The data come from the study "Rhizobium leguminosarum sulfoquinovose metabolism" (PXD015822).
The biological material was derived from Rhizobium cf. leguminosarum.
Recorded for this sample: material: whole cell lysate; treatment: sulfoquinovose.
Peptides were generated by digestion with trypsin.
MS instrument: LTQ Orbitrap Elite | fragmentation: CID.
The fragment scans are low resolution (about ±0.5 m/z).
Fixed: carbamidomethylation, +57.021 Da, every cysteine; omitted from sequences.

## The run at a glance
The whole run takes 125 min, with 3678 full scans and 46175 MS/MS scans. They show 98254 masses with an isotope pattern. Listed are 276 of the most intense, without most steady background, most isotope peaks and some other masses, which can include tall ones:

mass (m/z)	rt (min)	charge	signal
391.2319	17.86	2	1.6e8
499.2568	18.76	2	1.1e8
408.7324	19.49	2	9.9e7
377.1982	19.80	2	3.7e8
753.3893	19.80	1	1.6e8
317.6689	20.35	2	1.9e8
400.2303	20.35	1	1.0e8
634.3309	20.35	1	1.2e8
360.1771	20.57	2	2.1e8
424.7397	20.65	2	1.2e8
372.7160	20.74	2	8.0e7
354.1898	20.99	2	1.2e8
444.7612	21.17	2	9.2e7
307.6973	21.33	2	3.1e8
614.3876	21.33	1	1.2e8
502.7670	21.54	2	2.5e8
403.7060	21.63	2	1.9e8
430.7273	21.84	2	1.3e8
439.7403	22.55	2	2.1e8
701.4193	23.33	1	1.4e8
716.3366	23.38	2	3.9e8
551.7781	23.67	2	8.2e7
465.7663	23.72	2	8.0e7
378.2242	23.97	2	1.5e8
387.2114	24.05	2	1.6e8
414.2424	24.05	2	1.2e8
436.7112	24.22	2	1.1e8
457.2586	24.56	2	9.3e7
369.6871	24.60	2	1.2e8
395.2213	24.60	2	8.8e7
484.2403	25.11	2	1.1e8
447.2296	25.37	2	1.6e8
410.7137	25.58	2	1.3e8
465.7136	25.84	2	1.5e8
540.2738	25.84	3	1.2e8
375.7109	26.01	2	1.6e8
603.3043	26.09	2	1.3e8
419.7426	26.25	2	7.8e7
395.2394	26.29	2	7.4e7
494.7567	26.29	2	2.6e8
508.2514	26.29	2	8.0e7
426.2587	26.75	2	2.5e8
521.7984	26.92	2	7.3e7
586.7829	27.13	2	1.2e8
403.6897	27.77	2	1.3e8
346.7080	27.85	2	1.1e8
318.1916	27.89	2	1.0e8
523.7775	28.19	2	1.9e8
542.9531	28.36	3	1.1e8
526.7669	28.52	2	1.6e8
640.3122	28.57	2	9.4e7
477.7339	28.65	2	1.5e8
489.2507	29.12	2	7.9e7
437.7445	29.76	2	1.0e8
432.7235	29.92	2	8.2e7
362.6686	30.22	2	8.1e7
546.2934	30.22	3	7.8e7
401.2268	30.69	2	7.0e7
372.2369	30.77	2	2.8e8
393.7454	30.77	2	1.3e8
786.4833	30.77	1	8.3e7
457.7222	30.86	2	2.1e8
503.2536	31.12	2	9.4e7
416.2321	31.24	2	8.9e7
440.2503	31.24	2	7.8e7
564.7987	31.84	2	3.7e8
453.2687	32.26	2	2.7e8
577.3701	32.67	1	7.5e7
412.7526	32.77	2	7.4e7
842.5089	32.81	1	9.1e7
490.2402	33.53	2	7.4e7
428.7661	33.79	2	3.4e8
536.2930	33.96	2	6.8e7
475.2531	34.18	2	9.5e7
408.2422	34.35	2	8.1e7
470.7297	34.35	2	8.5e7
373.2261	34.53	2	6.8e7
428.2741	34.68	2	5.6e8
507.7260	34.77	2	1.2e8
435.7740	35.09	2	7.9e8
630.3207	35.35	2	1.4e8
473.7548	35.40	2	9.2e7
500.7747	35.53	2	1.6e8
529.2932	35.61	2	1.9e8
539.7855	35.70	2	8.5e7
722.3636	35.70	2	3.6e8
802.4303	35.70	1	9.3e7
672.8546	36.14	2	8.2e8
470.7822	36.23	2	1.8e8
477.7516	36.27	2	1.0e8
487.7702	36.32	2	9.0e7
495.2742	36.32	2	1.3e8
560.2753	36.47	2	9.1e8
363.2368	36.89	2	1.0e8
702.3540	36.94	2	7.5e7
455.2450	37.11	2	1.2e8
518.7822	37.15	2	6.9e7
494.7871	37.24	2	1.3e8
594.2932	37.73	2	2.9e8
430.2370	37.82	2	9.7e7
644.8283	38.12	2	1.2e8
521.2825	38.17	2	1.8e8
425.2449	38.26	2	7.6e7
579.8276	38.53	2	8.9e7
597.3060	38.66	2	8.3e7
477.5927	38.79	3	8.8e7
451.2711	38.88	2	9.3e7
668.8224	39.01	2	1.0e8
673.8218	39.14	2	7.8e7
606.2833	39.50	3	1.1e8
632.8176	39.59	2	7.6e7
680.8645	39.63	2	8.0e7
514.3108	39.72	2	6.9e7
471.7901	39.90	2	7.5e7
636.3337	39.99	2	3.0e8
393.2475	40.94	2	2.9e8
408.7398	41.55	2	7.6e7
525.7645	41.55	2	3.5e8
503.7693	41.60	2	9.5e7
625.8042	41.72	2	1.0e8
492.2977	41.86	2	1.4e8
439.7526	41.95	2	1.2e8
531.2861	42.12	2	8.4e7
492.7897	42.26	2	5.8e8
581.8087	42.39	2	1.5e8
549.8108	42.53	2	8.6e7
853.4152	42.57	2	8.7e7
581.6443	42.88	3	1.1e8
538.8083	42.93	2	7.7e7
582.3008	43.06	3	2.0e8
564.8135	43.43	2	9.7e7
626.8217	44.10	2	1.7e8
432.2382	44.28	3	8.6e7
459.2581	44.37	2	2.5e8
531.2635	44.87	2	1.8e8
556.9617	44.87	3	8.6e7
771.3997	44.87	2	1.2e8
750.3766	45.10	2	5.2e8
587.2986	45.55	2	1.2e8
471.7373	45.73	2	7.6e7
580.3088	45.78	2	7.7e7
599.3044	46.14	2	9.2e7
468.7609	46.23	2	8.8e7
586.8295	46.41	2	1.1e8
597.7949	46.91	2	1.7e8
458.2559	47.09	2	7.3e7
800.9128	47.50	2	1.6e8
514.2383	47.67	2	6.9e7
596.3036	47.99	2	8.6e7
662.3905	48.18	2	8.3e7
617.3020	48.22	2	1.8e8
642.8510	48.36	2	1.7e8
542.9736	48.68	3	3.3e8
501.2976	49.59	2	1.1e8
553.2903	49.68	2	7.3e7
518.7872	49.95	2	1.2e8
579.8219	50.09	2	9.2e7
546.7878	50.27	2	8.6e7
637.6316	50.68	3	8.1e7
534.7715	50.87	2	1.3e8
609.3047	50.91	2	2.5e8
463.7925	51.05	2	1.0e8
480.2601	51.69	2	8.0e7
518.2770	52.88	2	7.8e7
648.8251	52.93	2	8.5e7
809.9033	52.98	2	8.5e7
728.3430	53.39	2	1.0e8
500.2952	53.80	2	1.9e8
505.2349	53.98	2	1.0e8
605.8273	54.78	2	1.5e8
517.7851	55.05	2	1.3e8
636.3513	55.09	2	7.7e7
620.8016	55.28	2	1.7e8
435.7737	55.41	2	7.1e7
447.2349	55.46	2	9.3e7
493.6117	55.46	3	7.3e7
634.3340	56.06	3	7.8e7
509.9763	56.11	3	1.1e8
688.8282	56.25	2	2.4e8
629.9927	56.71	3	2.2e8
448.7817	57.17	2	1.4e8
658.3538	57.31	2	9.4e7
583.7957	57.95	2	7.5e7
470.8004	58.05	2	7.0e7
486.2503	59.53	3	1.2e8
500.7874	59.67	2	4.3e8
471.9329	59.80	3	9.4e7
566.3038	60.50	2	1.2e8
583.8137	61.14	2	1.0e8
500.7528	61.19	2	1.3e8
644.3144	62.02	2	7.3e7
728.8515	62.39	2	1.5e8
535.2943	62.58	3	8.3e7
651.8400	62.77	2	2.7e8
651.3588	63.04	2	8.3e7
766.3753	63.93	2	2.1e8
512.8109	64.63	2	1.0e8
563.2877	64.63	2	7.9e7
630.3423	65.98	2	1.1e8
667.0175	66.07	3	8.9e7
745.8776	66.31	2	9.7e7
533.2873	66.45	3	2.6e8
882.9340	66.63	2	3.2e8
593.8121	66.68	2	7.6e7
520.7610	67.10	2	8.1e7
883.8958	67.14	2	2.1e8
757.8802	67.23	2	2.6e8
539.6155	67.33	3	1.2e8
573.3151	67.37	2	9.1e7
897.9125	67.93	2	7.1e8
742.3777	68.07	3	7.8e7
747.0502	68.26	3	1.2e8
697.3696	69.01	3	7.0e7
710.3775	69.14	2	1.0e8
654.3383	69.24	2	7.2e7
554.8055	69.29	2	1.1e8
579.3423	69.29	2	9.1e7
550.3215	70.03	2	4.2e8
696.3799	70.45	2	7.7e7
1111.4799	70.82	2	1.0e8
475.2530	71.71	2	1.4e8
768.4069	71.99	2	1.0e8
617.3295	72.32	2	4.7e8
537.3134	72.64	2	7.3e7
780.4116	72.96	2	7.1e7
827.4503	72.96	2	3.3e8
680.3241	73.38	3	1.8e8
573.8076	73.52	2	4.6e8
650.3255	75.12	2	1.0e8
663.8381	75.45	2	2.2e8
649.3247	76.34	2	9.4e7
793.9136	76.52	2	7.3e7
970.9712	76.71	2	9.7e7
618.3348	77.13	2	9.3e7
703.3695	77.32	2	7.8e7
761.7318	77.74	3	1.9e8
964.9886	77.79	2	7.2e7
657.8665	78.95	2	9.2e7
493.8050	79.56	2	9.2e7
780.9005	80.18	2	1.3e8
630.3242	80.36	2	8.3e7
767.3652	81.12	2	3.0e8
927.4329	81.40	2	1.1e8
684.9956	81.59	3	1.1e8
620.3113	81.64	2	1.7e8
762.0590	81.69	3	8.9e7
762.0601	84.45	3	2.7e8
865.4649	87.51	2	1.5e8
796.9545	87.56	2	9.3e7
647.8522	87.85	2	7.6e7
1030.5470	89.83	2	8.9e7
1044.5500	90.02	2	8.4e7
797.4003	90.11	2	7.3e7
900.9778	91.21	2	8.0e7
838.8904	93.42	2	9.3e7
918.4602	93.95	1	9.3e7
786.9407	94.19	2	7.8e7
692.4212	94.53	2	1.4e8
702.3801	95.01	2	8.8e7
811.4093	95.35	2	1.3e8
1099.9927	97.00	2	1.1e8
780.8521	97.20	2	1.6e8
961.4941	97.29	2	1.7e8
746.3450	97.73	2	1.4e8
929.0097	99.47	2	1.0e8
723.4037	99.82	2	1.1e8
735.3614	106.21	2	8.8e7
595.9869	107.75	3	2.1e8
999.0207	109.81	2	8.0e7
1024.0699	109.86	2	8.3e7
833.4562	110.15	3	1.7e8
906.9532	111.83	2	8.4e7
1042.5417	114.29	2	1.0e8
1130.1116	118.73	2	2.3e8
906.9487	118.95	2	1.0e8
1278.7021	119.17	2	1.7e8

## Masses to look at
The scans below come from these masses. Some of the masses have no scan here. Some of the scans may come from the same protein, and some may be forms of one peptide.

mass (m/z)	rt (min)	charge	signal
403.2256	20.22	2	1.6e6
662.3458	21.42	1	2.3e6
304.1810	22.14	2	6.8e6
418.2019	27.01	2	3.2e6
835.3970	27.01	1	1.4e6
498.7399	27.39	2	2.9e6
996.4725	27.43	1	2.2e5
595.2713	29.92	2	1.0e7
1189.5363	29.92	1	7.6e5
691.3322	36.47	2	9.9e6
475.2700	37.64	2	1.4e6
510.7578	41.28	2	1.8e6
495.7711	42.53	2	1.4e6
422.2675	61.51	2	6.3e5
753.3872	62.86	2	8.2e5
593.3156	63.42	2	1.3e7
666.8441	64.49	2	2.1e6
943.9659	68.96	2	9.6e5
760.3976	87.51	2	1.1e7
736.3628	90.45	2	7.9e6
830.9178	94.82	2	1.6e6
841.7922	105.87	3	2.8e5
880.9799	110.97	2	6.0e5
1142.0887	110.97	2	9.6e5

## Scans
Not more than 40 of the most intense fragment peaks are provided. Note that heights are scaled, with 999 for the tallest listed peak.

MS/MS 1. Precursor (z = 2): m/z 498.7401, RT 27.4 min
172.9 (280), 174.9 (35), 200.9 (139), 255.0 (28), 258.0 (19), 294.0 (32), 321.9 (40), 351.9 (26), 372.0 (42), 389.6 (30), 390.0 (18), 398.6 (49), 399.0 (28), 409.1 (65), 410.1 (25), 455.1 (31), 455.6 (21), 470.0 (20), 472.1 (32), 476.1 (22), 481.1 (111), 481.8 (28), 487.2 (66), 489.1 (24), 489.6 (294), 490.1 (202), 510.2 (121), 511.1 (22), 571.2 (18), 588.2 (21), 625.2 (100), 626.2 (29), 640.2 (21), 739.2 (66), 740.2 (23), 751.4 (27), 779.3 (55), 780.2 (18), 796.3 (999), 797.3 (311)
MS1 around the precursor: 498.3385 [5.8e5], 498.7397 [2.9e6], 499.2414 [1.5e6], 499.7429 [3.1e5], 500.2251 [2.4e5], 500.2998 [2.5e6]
Explained peaks:
y1+ 174.9
y2+ 321.9
y3+ 409.1
y4+ 510.2
y5+ 625.2
y6+ 739.2
y7+ 796.3
y7++ 398.6
y8++ 455.1
b2+ 200.9
b3+ 258.0
b4+ 372.0
b5+ 487.2
b6+ 588.2
y7-NH3+ 779.3
b6-NH3+ 571.2
a2+ 172.9
precursor-H2O++ 489.6
y3+ M+1 410.1
y4+ M+1 511.1
y5+ M+1 626.2
y6+ M+1 740.2
y7-NH3+ M+1 780.2
y7+ M+1 797.3
Putative peptide: SLGNDTSFR (0.99)
Protein: Signal peptidase I (lepB, A0A2K9Z084, Rhizobium leguminosarum)

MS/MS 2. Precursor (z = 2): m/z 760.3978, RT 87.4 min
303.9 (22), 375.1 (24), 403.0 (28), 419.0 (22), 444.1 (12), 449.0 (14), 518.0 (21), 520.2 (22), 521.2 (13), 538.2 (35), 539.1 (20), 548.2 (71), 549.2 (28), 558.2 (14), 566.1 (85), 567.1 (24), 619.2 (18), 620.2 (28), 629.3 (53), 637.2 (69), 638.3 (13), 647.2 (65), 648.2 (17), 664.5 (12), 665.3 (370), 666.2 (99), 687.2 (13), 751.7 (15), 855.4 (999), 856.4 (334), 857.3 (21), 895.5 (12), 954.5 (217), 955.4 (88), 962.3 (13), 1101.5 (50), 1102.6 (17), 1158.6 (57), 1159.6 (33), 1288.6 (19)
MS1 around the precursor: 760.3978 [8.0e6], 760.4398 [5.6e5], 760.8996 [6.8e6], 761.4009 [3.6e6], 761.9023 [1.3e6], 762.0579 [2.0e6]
Explained peaks:
y8+ 855.4
y9+ 954.5
y10+ 1101.5
y11+ 1158.6
y12++ 629.3
b4+ 419.0
b5+ 566.1
b6+ 665.3
b12+ 1288.6
b5-H2O+ 548.2
b6-H2O+ 647.2
a5+ 538.2
a6+ 637.2
b5+ M+1 567.1
b6-H2O+ M+1 648.2
b6+ M+1 666.2
y8+ M+1 856.4
y9+ M+1 955.4
y10+ M+1 1102.6
y11+ M+1 1159.6
Putative peptide: FDVGFVPAENLVGR (0.99)
Protein: Signal peptidase I (lepB, A0A2K9Z084, Rhizobium leguminosarum)

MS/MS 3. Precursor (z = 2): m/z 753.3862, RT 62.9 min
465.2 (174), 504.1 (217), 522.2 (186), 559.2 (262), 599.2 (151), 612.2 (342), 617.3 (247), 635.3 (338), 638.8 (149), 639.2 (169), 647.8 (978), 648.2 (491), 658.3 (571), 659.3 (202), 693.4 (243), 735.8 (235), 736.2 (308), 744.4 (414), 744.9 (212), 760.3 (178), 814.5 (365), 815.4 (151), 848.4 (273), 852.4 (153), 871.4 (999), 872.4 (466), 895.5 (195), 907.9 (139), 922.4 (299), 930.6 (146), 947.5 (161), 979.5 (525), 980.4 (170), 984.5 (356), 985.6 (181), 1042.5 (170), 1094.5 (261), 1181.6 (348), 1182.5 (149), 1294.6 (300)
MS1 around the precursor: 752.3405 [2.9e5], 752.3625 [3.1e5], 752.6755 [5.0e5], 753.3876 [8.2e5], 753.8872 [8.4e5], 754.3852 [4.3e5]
Explained peaks:
y5+ 559.2
y6+ 658.3
y8+ 814.5
y9+ 871.4
y10+ 984.5
b5+ 522.2
b6+ 635.3
b9+ 848.4
b10+ 947.5
b5-H2O+ 504.1
b6-H2O+ 617.3
precursor-H2O++ 744.4
y6+ M+1 659.3
y8+ M+1 815.4
y9+ M+1 872.4
y10+ M+1 985.6
Putative peptide: SDFTAIGGVVNQAAR (0.90)
Protein: Adenylate/guanylate cyclase domain-containing protein (HLI17_13410, A0A7Y2R4M5, Rhizobium laguerreae)

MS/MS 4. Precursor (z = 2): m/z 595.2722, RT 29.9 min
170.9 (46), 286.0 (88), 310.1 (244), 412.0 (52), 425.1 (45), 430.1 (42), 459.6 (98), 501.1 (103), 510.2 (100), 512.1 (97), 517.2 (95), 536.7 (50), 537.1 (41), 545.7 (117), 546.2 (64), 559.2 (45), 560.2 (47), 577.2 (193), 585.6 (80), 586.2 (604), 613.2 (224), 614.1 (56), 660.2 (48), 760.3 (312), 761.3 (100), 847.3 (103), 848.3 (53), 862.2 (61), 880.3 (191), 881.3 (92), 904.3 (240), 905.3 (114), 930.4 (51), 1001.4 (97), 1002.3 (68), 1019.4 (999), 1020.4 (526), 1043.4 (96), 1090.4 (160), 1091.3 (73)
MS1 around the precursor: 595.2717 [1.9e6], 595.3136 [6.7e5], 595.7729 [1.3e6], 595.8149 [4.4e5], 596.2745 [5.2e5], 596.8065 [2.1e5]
Explained peaks:
y2+ 310.1
y3+ 425.1
y4+ 512.1
y5+ 613.2
y6+ 760.3
y7+ 847.3
y8+ 904.3
y9+ 1019.4
y9++ 510.2
y10+ 1090.4
y10++ 545.7
b3+ 286.0
b5+ 430.1
b6+ 577.2
b9+ 880.3
b10+ 1043.4
y9-H2O+ 1001.4
y9-H2O++ 501.1
y10-H2O++ 536.7
b5-H2O+ 412.0
b6-H2O+ 559.2
b6-NH3+ 560.2
b7-H2O+ 660.2
b9-H2O+ 862.2
precursor-H2O++ 586.2
y5+ M+1 614.1
y6+ M+1 761.3
y7+ M+1 848.3
b9+ M+1 881.3
y8+ M+1 905.3
y9+ M+1 1020.4
y10+ M+1 1091.3
Putative peptide: VADGSFTSDYK (0.99)
Protein: Signal peptidase I (lepB, A0A2K9Z084, Rhizobium leguminosarum)

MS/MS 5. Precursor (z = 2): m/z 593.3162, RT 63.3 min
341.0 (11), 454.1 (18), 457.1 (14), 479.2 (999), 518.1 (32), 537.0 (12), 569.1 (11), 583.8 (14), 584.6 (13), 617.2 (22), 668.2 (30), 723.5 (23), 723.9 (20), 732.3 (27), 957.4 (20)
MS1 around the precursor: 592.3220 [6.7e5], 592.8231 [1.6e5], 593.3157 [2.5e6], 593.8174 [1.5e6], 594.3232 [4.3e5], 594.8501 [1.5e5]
Explained peaks:
y4+ 518.1
y5+ 617.2
y6+ 732.3
y9+ 957.4
y9++ 479.2
b5+ 454.1
b6+ 569.1
b7+ 668.2
Putative peptide: LDPGADVPVFR (0.99)
Protein: Signal peptidase I (lepB, A0A2K9Z084, Rhizobium leguminosarum)

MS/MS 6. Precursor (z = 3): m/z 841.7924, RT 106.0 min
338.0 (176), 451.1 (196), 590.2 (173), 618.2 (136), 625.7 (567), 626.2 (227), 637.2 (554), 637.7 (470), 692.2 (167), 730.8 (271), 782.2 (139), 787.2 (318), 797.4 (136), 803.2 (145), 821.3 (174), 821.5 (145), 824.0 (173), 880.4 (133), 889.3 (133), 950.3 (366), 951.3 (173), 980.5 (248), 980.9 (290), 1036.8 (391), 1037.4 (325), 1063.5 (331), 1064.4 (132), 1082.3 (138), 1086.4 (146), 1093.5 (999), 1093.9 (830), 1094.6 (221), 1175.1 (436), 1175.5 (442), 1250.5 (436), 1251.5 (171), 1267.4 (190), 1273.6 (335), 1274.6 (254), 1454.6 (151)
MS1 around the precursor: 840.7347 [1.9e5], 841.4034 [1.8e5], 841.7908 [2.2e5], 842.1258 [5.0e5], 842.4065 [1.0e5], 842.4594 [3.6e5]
Explained peaks:
y2+ 338.0
y3+ 451.1
y6+ 821.3
y7+ 950.3
y8+ 1063.5
y10+ 1273.6
y10++ 637.2
b8+ 880.4
b11++ 590.2
b12+ 1250.5
b12++ 625.7
b14++ 730.8
b15++ 787.2
b18++ 980.9
b19++ 1036.8
b20++ 1093.5
b21++ 1175.5
y6-H2O+ 803.2
y7+ M+1 951.3
y8+ M+1 1064.4
b12+ M+1 1251.5
y10+ M+1 1274.6
Putative peptide: LLDRPGDIPAMAPLIEQEILYR (0.90)
Protein: AraC family transcriptional regulator (A4A59_06160, A0A154I887, Rhizobium leguminosarum)

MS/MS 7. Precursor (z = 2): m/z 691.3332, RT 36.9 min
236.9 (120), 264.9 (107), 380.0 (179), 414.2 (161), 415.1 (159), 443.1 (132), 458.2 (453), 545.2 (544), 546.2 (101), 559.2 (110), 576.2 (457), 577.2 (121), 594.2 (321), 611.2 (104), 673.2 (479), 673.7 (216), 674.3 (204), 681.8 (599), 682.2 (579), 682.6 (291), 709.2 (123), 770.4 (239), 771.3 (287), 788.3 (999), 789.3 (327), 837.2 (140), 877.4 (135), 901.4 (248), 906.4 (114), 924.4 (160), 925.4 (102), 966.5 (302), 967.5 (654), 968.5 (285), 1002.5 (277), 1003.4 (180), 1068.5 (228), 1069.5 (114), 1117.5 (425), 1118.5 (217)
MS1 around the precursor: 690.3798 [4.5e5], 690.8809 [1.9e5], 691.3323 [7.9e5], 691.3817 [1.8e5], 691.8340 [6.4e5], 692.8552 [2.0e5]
Explained peaks:
y4+ 458.2
y5+ 545.2
y6+ 673.2
y7+ 788.3
y8+ 901.4
y9+ 1002.5
y10+ 1117.5
y10++ 559.2
b2+ 264.9
b3+ 380.0
b5+ 594.2
b6+ 709.2
b7+ 837.2
b8+ 924.4
y7-H2O+ 770.4
y7-NH3+ 771.3
b5-H2O+ 576.2
b8-H2O+ 906.4
precursor-H2O++ 681.8
y5+ M+1 546.2
b5-H2O+ M+1 577.2
y7+ M+1 789.3
b8+ M+1 925.4
y9+ M+1 1003.4
y10+ M+1 1118.5
Putative peptide: TYDTLDQSPVSR (0.99)
Protein: Signal peptidase I (lepB, A0A2K9Z084, Rhizobium leguminosarum)

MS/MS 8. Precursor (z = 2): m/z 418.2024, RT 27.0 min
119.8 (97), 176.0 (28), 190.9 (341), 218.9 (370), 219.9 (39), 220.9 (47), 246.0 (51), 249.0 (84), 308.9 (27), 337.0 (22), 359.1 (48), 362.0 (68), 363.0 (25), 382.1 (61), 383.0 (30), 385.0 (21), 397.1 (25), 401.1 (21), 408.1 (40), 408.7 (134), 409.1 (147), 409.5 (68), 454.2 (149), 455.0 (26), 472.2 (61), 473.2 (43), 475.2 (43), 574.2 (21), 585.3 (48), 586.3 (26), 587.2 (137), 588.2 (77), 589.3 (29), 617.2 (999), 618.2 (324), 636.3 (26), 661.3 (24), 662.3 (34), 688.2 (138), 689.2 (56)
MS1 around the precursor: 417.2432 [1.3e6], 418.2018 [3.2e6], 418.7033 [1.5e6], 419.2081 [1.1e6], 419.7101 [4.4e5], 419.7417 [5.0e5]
Explained peaks:
y3+ 397.1
y4+ 454.2
y5+ 617.2
y6+ 688.2
b2+ 218.9
b3+ 382.1
b6+ 689.2
a2+ 190.9
a5+ 574.2
precursor-H2O++ 409.1
y4+ M+1 455.0
y5+ M+1 618.2
Putative peptide: FAYGYSK (0.99)
Protein: Signal peptidase I (lepB, A0A2K9Z084, Rhizobium leguminosarum)

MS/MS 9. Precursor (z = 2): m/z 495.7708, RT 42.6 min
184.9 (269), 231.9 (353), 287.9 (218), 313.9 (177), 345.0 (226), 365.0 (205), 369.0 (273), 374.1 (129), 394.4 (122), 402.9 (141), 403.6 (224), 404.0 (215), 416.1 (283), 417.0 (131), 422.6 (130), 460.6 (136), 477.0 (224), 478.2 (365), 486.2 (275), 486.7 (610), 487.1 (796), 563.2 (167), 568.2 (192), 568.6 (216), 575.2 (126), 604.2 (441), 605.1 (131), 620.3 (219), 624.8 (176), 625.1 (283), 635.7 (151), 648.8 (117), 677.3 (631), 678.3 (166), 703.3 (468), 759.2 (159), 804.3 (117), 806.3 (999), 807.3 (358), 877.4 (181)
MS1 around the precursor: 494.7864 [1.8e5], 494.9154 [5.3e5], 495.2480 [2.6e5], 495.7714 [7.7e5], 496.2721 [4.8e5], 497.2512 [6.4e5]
Explained peaks:
y2+ 231.9
y3+ 345.0
y4+ 416.1
y5+ 563.2
y6+ 620.3
y7+ 677.3
y8+ 806.3
y8++ 403.6
y9+ 877.4
b2+ 184.9
b3+ 313.9
b6+ 575.2
b8+ 759.2
precursor-H2O++ 487.1
y7+ M+1 678.3
y8+ M+1 807.3
Putative peptide: IAEGGFAIGR (0.95)
Protein: DUF2264 domain-containing protein (HLI17_30085, A0A7Y2W8Q1, Rhizobium laguerreae)

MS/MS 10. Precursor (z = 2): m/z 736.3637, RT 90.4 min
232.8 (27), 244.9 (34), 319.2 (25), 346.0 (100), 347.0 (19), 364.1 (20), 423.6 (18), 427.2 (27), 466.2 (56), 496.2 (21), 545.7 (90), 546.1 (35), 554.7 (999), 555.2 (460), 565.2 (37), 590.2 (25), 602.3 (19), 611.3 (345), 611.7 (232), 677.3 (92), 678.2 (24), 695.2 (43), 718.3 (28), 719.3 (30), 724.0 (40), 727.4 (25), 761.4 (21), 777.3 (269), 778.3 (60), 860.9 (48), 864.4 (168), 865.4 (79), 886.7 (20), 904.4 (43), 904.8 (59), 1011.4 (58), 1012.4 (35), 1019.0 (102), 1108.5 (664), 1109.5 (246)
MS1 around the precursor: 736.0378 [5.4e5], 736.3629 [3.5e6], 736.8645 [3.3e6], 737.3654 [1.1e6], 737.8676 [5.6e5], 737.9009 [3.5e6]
Explained peaks:
y3+ 319.2
y4+ 466.2
y5+ 565.2
y7+ 777.3
y8+ 864.4
y9+ 1011.4
y10+ 1108.5
y10++ 554.7
y11++ 611.3
b3+ 364.1
b6+ 695.2
y10-H2O++ 545.7
b3-H2O+ 346.0
b5-H2O+ 590.2
b6-H2O+ 677.3
precursor-H2O++ 727.4
b6-H2O+ M+1 678.2
y7+ M+1 778.3
y8+ M+1 865.4
y9+ M+1 1012.4
y10+ M+1 1109.5
Putative peptide: YSLPFSPDVFSGR (0.99)
Protein: Signal peptidase I (lepB, A0A2K9Z084, Rhizobium leguminosarum)

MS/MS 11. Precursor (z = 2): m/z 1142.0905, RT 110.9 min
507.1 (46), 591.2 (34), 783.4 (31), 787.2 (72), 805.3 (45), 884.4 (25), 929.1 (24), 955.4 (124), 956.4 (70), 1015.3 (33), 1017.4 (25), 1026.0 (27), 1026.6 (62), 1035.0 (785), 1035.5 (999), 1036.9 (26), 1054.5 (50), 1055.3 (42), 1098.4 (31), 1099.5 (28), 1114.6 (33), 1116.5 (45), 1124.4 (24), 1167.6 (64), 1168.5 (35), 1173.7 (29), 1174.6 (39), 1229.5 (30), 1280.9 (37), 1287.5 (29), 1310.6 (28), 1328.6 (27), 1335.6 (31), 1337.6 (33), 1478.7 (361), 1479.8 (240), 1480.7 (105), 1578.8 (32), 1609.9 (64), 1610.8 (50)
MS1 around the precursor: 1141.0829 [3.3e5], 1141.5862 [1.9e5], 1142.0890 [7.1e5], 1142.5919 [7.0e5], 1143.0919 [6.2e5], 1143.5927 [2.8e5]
Explained peaks:
y4+ 507.1
y6+ 783.4
y8+ 955.4
y9+ 1054.5
y10+ 1167.6
y13+ 1478.7
y14+ 1609.9
y19++ 1035.5
b8+ 805.3
b11+ 1116.5
b12+ 1229.5
b13+ 1328.6
b8-H2O+ 787.2
b9-H2O+ 884.4
b11-H2O+ 1098.4
b13-H2O+ 1310.6
y8+ M+1 956.4
y10+ M+1 1168.5
y13+ M+1 1479.8
y14+ M+1 1610.8
Putative peptide: TIPSGSMMPTLLVGDYIFVNK (0.90)
Protein: Signal peptidase I (lepB, A0A2K9Z084, Rhizobium leguminosarum)

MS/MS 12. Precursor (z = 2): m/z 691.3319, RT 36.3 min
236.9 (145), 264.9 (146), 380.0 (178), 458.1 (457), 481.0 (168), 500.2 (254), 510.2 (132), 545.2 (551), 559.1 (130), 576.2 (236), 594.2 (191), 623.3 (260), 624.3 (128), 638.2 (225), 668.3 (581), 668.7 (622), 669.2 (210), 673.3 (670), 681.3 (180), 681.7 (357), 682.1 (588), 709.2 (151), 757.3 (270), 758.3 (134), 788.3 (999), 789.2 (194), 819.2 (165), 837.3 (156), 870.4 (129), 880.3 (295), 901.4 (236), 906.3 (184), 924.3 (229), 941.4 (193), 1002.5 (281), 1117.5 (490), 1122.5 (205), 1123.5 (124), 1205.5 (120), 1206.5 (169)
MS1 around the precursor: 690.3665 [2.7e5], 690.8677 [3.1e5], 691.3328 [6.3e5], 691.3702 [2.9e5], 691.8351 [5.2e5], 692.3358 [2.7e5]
The same precursor as scan 7. Shared peaks include scan 7's y4+, y5+, y6+, y7+, y8+, y9+, y10+ and y10++.
Explained peaks:
y4+ 458.1
y5+ 545.2
y6+ 673.3
y7+ 788.3
y8+ 901.4
y9+ 1002.5
y10+ 1117.5
y10++ 559.1
b2+ 264.9
b3+ 380.0
b4+ 481.0
b5+ 594.2
b6+ 709.2
b7+ 837.3
b8+ 924.3
b5-H2O+ 576.2
b7-H2O+ 819.2
b8-H2O+ 906.3
a2+ 236.9
precursor-H2O++ 682.1
y7+ M+1 789.2
Putative peptide: TYDTLDQSPVSR (0.99)
Protein: Signal peptidase I (lepB, A0A2K9Z084, Rhizobium leguminosarum)

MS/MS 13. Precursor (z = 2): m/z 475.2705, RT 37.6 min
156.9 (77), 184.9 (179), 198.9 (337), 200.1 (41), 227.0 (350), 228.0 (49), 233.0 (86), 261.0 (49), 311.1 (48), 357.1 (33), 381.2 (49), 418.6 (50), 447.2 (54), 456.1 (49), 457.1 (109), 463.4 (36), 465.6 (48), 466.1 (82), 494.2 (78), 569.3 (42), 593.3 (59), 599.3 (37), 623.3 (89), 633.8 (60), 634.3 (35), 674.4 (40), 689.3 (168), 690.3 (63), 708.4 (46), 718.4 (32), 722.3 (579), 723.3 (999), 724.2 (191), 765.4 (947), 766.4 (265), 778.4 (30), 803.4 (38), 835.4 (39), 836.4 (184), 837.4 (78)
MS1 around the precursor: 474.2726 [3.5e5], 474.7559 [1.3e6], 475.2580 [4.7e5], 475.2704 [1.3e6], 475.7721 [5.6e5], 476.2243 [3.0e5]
Explained peaks:
y3+ 381.2
y4+ 494.2
y5+ 593.3
y6+ 708.4
y7+ 765.4
y8+ 836.4
b2+ 184.9
b4+ 357.1
b5+ 456.1
b6+ 569.3
b8+ 803.4
precursor-H2O++ 466.1
y7+ M+1 766.4
y8+ M+1 837.4
Putative peptide: LAGDVLYAK (0.99)
Protein: DUF2264 domain-containing protein (HLI17_30085, A0A7Y2W8Q1, Rhizobium laguerreae)

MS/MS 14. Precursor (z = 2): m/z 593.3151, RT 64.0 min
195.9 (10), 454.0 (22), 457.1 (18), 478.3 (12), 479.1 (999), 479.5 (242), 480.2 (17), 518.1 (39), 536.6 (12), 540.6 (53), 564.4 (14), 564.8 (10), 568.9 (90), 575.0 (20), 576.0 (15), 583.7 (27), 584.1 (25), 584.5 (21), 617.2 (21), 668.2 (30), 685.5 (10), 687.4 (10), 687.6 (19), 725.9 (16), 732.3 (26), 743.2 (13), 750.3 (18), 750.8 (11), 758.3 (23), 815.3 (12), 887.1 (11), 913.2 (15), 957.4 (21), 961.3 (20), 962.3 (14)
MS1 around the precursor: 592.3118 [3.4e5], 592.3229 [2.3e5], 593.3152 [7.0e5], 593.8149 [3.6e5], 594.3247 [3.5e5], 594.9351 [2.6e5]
The same precursor as scan 5. Recurring here: scan 5's b5+, b6+, b7+, y4+, y5+, y6+, y9+ and y9++.
Explained peaks:
y4+ 518.1
y5+ 617.2
y6+ 732.3
y9+ 957.4
y9++ 479.1
b5+ 454.0
b6+ 568.9
b7+ 668.2
precursor-H2O++ 584.1
Putative peptide: LDPGADVPVFR (0.95)
Protein: Signal peptidase I (lepB, A0A2K9Z084, Rhizobium leguminosarum)

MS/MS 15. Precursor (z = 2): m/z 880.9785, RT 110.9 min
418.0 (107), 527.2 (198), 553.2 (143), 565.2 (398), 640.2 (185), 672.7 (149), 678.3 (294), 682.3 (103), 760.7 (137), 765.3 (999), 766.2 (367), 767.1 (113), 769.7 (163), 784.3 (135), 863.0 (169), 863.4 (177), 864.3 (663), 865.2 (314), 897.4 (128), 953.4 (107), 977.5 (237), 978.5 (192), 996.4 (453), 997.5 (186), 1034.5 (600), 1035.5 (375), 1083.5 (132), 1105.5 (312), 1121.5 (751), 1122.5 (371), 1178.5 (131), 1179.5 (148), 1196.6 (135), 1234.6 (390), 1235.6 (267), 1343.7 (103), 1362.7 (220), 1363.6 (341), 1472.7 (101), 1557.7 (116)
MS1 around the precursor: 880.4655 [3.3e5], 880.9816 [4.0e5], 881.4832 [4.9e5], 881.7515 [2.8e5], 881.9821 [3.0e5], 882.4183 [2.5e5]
Explained peaks:
y3+ 418.0
y4+ 565.2
y5+ 678.3
y6+ 765.3
y7+ 864.3
y8+ 977.5
y9+ 1034.5
y10+ 1121.5
y11+ 1234.6
y12+ 1362.7
y12++ 682.3
b5+ 527.2
b6+ 640.2
b8+ 784.3
b9+ 897.4
b10+ 996.4
b11+ 1083.5
b12+ 1196.6
b13+ 1343.7
b12-H2O+ 1178.5
b12-NH3+ 1179.5
y6+ M+1 766.2
y7+ M+1 865.2
b10+ M+1 997.5
y9+ M+1 1035.5
y10+ M+1 1122.5
y11+ M+1 1235.6
Putative peptide: IDAVQLSGIVSLFQDR (0.99)
Protein: Adenylate/guanylate cyclase domain-containing protein (HLI17_13410, A0A7Y2R4M5, Rhizobium laguerreae)

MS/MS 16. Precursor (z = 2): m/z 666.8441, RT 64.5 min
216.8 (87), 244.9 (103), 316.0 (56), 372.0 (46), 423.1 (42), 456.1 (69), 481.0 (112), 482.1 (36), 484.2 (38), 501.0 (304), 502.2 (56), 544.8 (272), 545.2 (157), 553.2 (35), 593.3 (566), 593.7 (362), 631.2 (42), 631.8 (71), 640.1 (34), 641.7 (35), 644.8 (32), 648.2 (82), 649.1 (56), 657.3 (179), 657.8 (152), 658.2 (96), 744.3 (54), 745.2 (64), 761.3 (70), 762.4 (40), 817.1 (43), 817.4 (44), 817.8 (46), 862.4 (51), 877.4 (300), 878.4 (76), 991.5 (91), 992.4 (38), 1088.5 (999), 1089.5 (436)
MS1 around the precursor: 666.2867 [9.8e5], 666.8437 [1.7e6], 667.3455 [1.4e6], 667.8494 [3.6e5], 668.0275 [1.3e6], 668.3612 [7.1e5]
Explained peaks:
y3+ 423.1
y7+ 877.4
y8+ 991.5
y9+ 1088.5
y9++ 544.8
y10++ 593.3
b2+ 244.9
b4+ 456.1
b5+ 553.2
precursor-H2O++ 657.8
y7+ M+1 878.4
y8+ M+1 992.4
y9+ M+1 1089.5
Putative peptide: FPPNPEIDYIK (0.95)
Protein: Signal peptidase I (lepB, A0A2K9Z084, Rhizobium leguminosarum)

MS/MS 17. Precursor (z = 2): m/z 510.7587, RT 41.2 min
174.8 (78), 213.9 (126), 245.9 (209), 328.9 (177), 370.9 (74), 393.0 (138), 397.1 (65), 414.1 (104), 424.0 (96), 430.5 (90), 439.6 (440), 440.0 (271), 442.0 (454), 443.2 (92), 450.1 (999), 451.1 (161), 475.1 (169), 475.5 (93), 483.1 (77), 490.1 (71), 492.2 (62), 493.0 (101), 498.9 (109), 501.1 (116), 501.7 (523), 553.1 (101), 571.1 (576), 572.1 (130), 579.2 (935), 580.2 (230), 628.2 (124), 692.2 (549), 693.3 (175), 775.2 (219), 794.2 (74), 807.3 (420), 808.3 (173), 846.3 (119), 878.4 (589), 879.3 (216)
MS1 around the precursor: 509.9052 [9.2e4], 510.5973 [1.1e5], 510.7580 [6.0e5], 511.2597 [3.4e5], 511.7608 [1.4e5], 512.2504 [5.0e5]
Explained peaks:
y1+ 174.8
y2+ 245.9
y3+ 393.0
y4+ 450.1
y5+ 579.2
y6+ 692.2
y7+ 807.3
y8+ 878.4
y8++ 439.6
y9++ 475.1
b3+ 213.9
b4+ 328.9
b5+ 442.0
b6+ 571.1
b7+ 628.2
b8+ 775.2
b9+ 846.3
b5-H2O+ 424.0
b6-H2O+ 553.1
a5+ 414.1
precursor-H2O++ 501.7
b5+ M+1 443.2
y4+ M+1 451.1
b6+ M+1 572.1
y5+ M+1 580.2
y6+ M+1 693.3
y7+ M+1 808.3
y8+ M+1 879.3
Putative peptide: AAADLEGFAR (0.99)
Protein: DUF2264 domain-containing protein (HLI17_30085, A0A7Y2W8Q1, Rhizobium laguerreae)

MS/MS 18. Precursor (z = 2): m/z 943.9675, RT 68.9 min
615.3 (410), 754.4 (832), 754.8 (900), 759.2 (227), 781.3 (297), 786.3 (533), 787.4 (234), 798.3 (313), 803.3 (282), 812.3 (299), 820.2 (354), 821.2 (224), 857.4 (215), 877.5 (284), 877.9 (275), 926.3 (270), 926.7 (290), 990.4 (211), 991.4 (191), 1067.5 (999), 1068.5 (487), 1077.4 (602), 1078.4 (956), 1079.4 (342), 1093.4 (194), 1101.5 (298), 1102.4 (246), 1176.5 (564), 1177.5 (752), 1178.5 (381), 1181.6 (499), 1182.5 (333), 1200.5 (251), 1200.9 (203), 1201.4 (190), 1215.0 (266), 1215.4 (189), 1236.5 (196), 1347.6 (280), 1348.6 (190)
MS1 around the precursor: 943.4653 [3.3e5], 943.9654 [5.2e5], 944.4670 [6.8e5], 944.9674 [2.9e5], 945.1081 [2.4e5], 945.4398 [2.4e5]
Explained peaks:
y5+ 615.3
y7+ 786.3
y8+ 857.4
y10+ 1067.5
y11+ 1181.6
y15++ 754.4
b8+ 820.2
b11+ 1101.5
b8-NH3+ 803.3
y7+ M+1 787.4
b8+ M+1 821.2
y10+ M+1 1068.5
b11+ M+1 1102.4
y11+ M+1 1182.5
Putative peptide: TYDPASANPLAGNPLETR (0.90)
Protein: DUF2264 domain-containing protein (HLI17_30085, A0A7Y2W8Q1, Rhizobium laguerreae)

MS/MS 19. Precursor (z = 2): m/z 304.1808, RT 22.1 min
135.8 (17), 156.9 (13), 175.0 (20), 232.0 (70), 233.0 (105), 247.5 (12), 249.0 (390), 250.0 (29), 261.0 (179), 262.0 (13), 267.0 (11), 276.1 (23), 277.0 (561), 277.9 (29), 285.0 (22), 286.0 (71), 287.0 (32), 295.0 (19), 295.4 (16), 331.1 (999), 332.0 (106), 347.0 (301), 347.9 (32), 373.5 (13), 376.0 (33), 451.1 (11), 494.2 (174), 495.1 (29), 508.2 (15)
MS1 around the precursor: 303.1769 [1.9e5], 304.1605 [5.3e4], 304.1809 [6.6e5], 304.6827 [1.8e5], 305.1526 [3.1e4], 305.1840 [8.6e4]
Explained peaks: -
Putative peptide: no confident match

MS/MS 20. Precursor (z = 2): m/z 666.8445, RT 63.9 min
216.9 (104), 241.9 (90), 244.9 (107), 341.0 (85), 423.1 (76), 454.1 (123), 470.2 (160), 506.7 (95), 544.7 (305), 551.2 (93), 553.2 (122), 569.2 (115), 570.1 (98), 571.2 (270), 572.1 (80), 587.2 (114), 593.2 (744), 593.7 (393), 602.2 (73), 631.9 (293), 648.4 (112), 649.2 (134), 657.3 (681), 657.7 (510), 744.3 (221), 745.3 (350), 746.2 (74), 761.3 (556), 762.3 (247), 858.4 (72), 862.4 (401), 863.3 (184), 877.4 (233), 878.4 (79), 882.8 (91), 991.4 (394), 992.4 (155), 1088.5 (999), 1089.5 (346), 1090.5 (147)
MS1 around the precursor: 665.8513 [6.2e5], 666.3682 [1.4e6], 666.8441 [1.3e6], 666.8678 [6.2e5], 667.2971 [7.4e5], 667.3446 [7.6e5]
Same precursor as scan 16. Shared peaks include that scan's b2+, b5+, y3+, y7+, y8+, y9+, y9++ and y10++.
Explained peaks:
y3+ 423.1
y7+ 877.4
y8+ 991.4
y9+ 1088.5
y9++ 544.7
y10++ 593.2
b2+ 244.9
b5+ 553.2
a2+ 216.9
precursor-H2O++ 657.7
y7+ M+1 878.4
y8+ M+1 992.4
y9+ M+1 1089.5
Putative peptide: FPPNPEIDYIK (0.95)
Protein: Signal peptidase I (lepB, A0A2K9Z084, Rhizobium leguminosarum)

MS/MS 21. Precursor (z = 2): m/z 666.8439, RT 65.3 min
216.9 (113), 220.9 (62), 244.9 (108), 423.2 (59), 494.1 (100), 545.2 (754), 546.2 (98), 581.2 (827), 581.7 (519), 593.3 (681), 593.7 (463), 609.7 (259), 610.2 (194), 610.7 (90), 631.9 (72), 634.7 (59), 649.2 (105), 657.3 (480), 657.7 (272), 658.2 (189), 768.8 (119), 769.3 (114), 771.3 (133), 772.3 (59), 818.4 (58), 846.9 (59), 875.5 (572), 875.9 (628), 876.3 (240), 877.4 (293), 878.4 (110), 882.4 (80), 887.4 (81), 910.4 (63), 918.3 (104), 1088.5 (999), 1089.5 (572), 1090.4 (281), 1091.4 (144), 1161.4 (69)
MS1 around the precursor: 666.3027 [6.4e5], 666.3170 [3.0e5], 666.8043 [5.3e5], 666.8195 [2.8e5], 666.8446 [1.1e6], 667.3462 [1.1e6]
The same precursor as scan 16. Recurring here: scan 16's b2+, y3+, y7+, y9+, y9++ and y10++.
Explained peaks:
y3+ 423.2
y7+ 877.4
y9+ 1088.5
y9++ 545.2
y10++ 593.3
b2+ 244.9
b8+ 910.4
a2+ 216.9
a8+ 882.4
precursor-H2O++ 657.7
y7+ M+1 878.4
y9+ M+1 1089.5
Putative peptide: FPPNPEIDYIK (0.55)
Protein: Signal peptidase I (lepB, A0A2K9Z084, Rhizobium leguminosarum), if the peptide is right

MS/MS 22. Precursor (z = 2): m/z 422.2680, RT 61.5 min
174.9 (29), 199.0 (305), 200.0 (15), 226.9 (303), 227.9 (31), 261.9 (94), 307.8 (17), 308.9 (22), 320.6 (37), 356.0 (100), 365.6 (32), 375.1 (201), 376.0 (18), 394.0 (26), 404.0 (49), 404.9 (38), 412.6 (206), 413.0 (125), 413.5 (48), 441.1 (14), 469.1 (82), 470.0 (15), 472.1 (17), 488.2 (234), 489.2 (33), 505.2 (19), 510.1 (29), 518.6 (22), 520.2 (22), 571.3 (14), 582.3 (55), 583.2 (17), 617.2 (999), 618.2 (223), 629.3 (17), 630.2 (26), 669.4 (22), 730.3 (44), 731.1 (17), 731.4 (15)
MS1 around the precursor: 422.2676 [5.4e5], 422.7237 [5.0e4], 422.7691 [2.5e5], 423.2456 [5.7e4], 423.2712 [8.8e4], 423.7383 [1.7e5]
Explained peaks:
y1+ 174.9
y2+ 261.9
y3+ 375.1
y4+ 488.2
y5+ 617.2
y6+ 730.3
y6++ 365.6
b2+ 226.9
b3+ 356.0
b4+ 469.1
b5+ 582.3
b6+ 669.4
a2+ 199.0
precursor-H2O++ 413.0
y3+ M+1 376.0
b4+ M+1 470.0
y4+ M+1 489.2
b5+ M+1 583.2
y5+ M+1 618.2
Putative peptide: LLELLSR (0.95) / LIEILSR (0.05)
These differ only by I and L, which have the same mass.
Protein: AraC family transcriptional regulator (A4A59_06160, A0A154I887, Rhizobium leguminosarum)

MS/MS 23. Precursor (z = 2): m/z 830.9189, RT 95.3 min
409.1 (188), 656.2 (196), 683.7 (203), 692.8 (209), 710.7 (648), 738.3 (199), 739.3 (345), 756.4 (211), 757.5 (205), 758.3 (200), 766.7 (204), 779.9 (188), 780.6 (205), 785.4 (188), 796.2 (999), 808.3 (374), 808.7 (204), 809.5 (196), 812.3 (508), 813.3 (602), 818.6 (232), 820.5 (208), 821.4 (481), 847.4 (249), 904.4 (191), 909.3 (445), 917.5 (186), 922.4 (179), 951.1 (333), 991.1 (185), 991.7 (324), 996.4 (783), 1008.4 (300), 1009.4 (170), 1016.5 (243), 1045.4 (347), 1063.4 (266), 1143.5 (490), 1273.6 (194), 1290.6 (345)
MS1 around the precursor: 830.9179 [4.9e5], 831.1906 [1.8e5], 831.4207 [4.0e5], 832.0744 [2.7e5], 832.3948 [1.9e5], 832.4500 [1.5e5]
Compared with scan 1, this peptide measures about 664.36 Da heavier. Shared peaks include that scan's y3+, y6+ and y7+. Moved by the same mass: that scan's b3+ to 922.4 (b9+ here).
Explained peaks:
y3+ 409.1
y6+ 739.3
y7+ 796.2
y8+ 909.3
y9+ 996.4
y10+ 1143.5
y11+ 1290.6
b9+ 922.4
y11-NH3+ 1273.6
b8-H2O+ 847.4
b9-H2O+ 904.4
Putative peptide: ASVIFFSLGNDTSFR (0.99)
Protein: Signal peptidase I (lepB, A0A2K9Z084, Rhizobium leguminosarum)

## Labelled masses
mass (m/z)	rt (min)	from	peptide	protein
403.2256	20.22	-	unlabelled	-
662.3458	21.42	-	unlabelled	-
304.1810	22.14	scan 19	unlabelled	-
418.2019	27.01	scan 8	FAYGYSK	lepB
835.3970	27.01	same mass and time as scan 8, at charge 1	FAYGYSK	lepB
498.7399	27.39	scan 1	SLGNDTSFR	lepB
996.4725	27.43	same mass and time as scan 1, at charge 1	SLGNDTSFR	lepB
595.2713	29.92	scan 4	VADGSFTSDYK	lepB
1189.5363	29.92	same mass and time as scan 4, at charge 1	VADGSFTSDYK	lepB
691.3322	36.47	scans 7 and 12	TYDTLDQSPVSR	lepB
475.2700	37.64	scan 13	LAGDVLYAK	DUF2264 domain-containing protein (A0A7Y2W8Q1)
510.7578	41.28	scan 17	AAADLEGFAR	DUF2264 domain-containing protein (A0A7Y2W8Q1)
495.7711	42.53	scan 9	IAEGGFAIGR	DUF2264 domain-containing protein (A0A7Y2W8Q1)
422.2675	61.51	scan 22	LLELLSR	AraC family transcriptional regulator (A0A154I887)
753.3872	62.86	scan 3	SDFTAIGGVVNQAAR	Adenylate/guanylate cyclase domain-containing protein (A0A7Y2R4M5)
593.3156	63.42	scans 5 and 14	LDPGADVPVFR	lepB
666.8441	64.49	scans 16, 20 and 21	FPPNPEIDYIK	lepB
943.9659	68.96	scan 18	TYDPASANPLAGNPLETR	DUF2264 domain-containing protein (A0A7Y2W8Q1)
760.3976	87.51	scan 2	FDVGFVPAENLVGR	lepB
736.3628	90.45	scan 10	YSLPFSPDVFSGR	lepB
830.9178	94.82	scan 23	ASVIFFSLGNDTSFR	lepB
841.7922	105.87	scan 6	LLDRPGDIPAMAPLIEQEILYR	AraC family transcriptional regulator (A0A154I887)
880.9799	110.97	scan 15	IDAVQLSGIVSLFQDR	Adenylate/guanylate cyclase domain-containing protein (A0A7Y2R4M5)
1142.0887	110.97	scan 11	TIPSGSMMPTLLVGDYIFVNK	lepB

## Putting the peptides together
- Scans 1, 2, 4, 5, 7, 8, 10, 11, 12, 14, 16, 20 and 23: 10 peptides of Signal peptidase I (lepB, A0A2K9Z084, Rhizobium leguminosarum). These scans cover residues 38-78, 94-104, 131-152, 160-171 and 200-228 of its 247 residues. Scan 21 may belong here too.
- Scans 3 and 15: 2 peptides of Adenylate/guanylate cyclase domain-containing protein (HLI17_13410, A0A7Y2R4M5, Rhizobium laguerreae). These scans cover residues 91-106 and 192-206 of its 255 residues.
- Scans 6 and 22: 2 peptides of AraC family transcriptional regulator (A4A59_06160, A0A154I887, Rhizobium leguminosarum). These scans cover residues 110-116 and 151-172 of its 302 residues.
- Scans 9, 13, 17 and 18: 4 peptides of DUF2264 domain-containing protein (HLI17_30085, A0A7Y2W8Q1, Rhizobium laguerreae). These scans cover residues 2-19, 56-65, 448-456 and 490-499 of its 618 residues.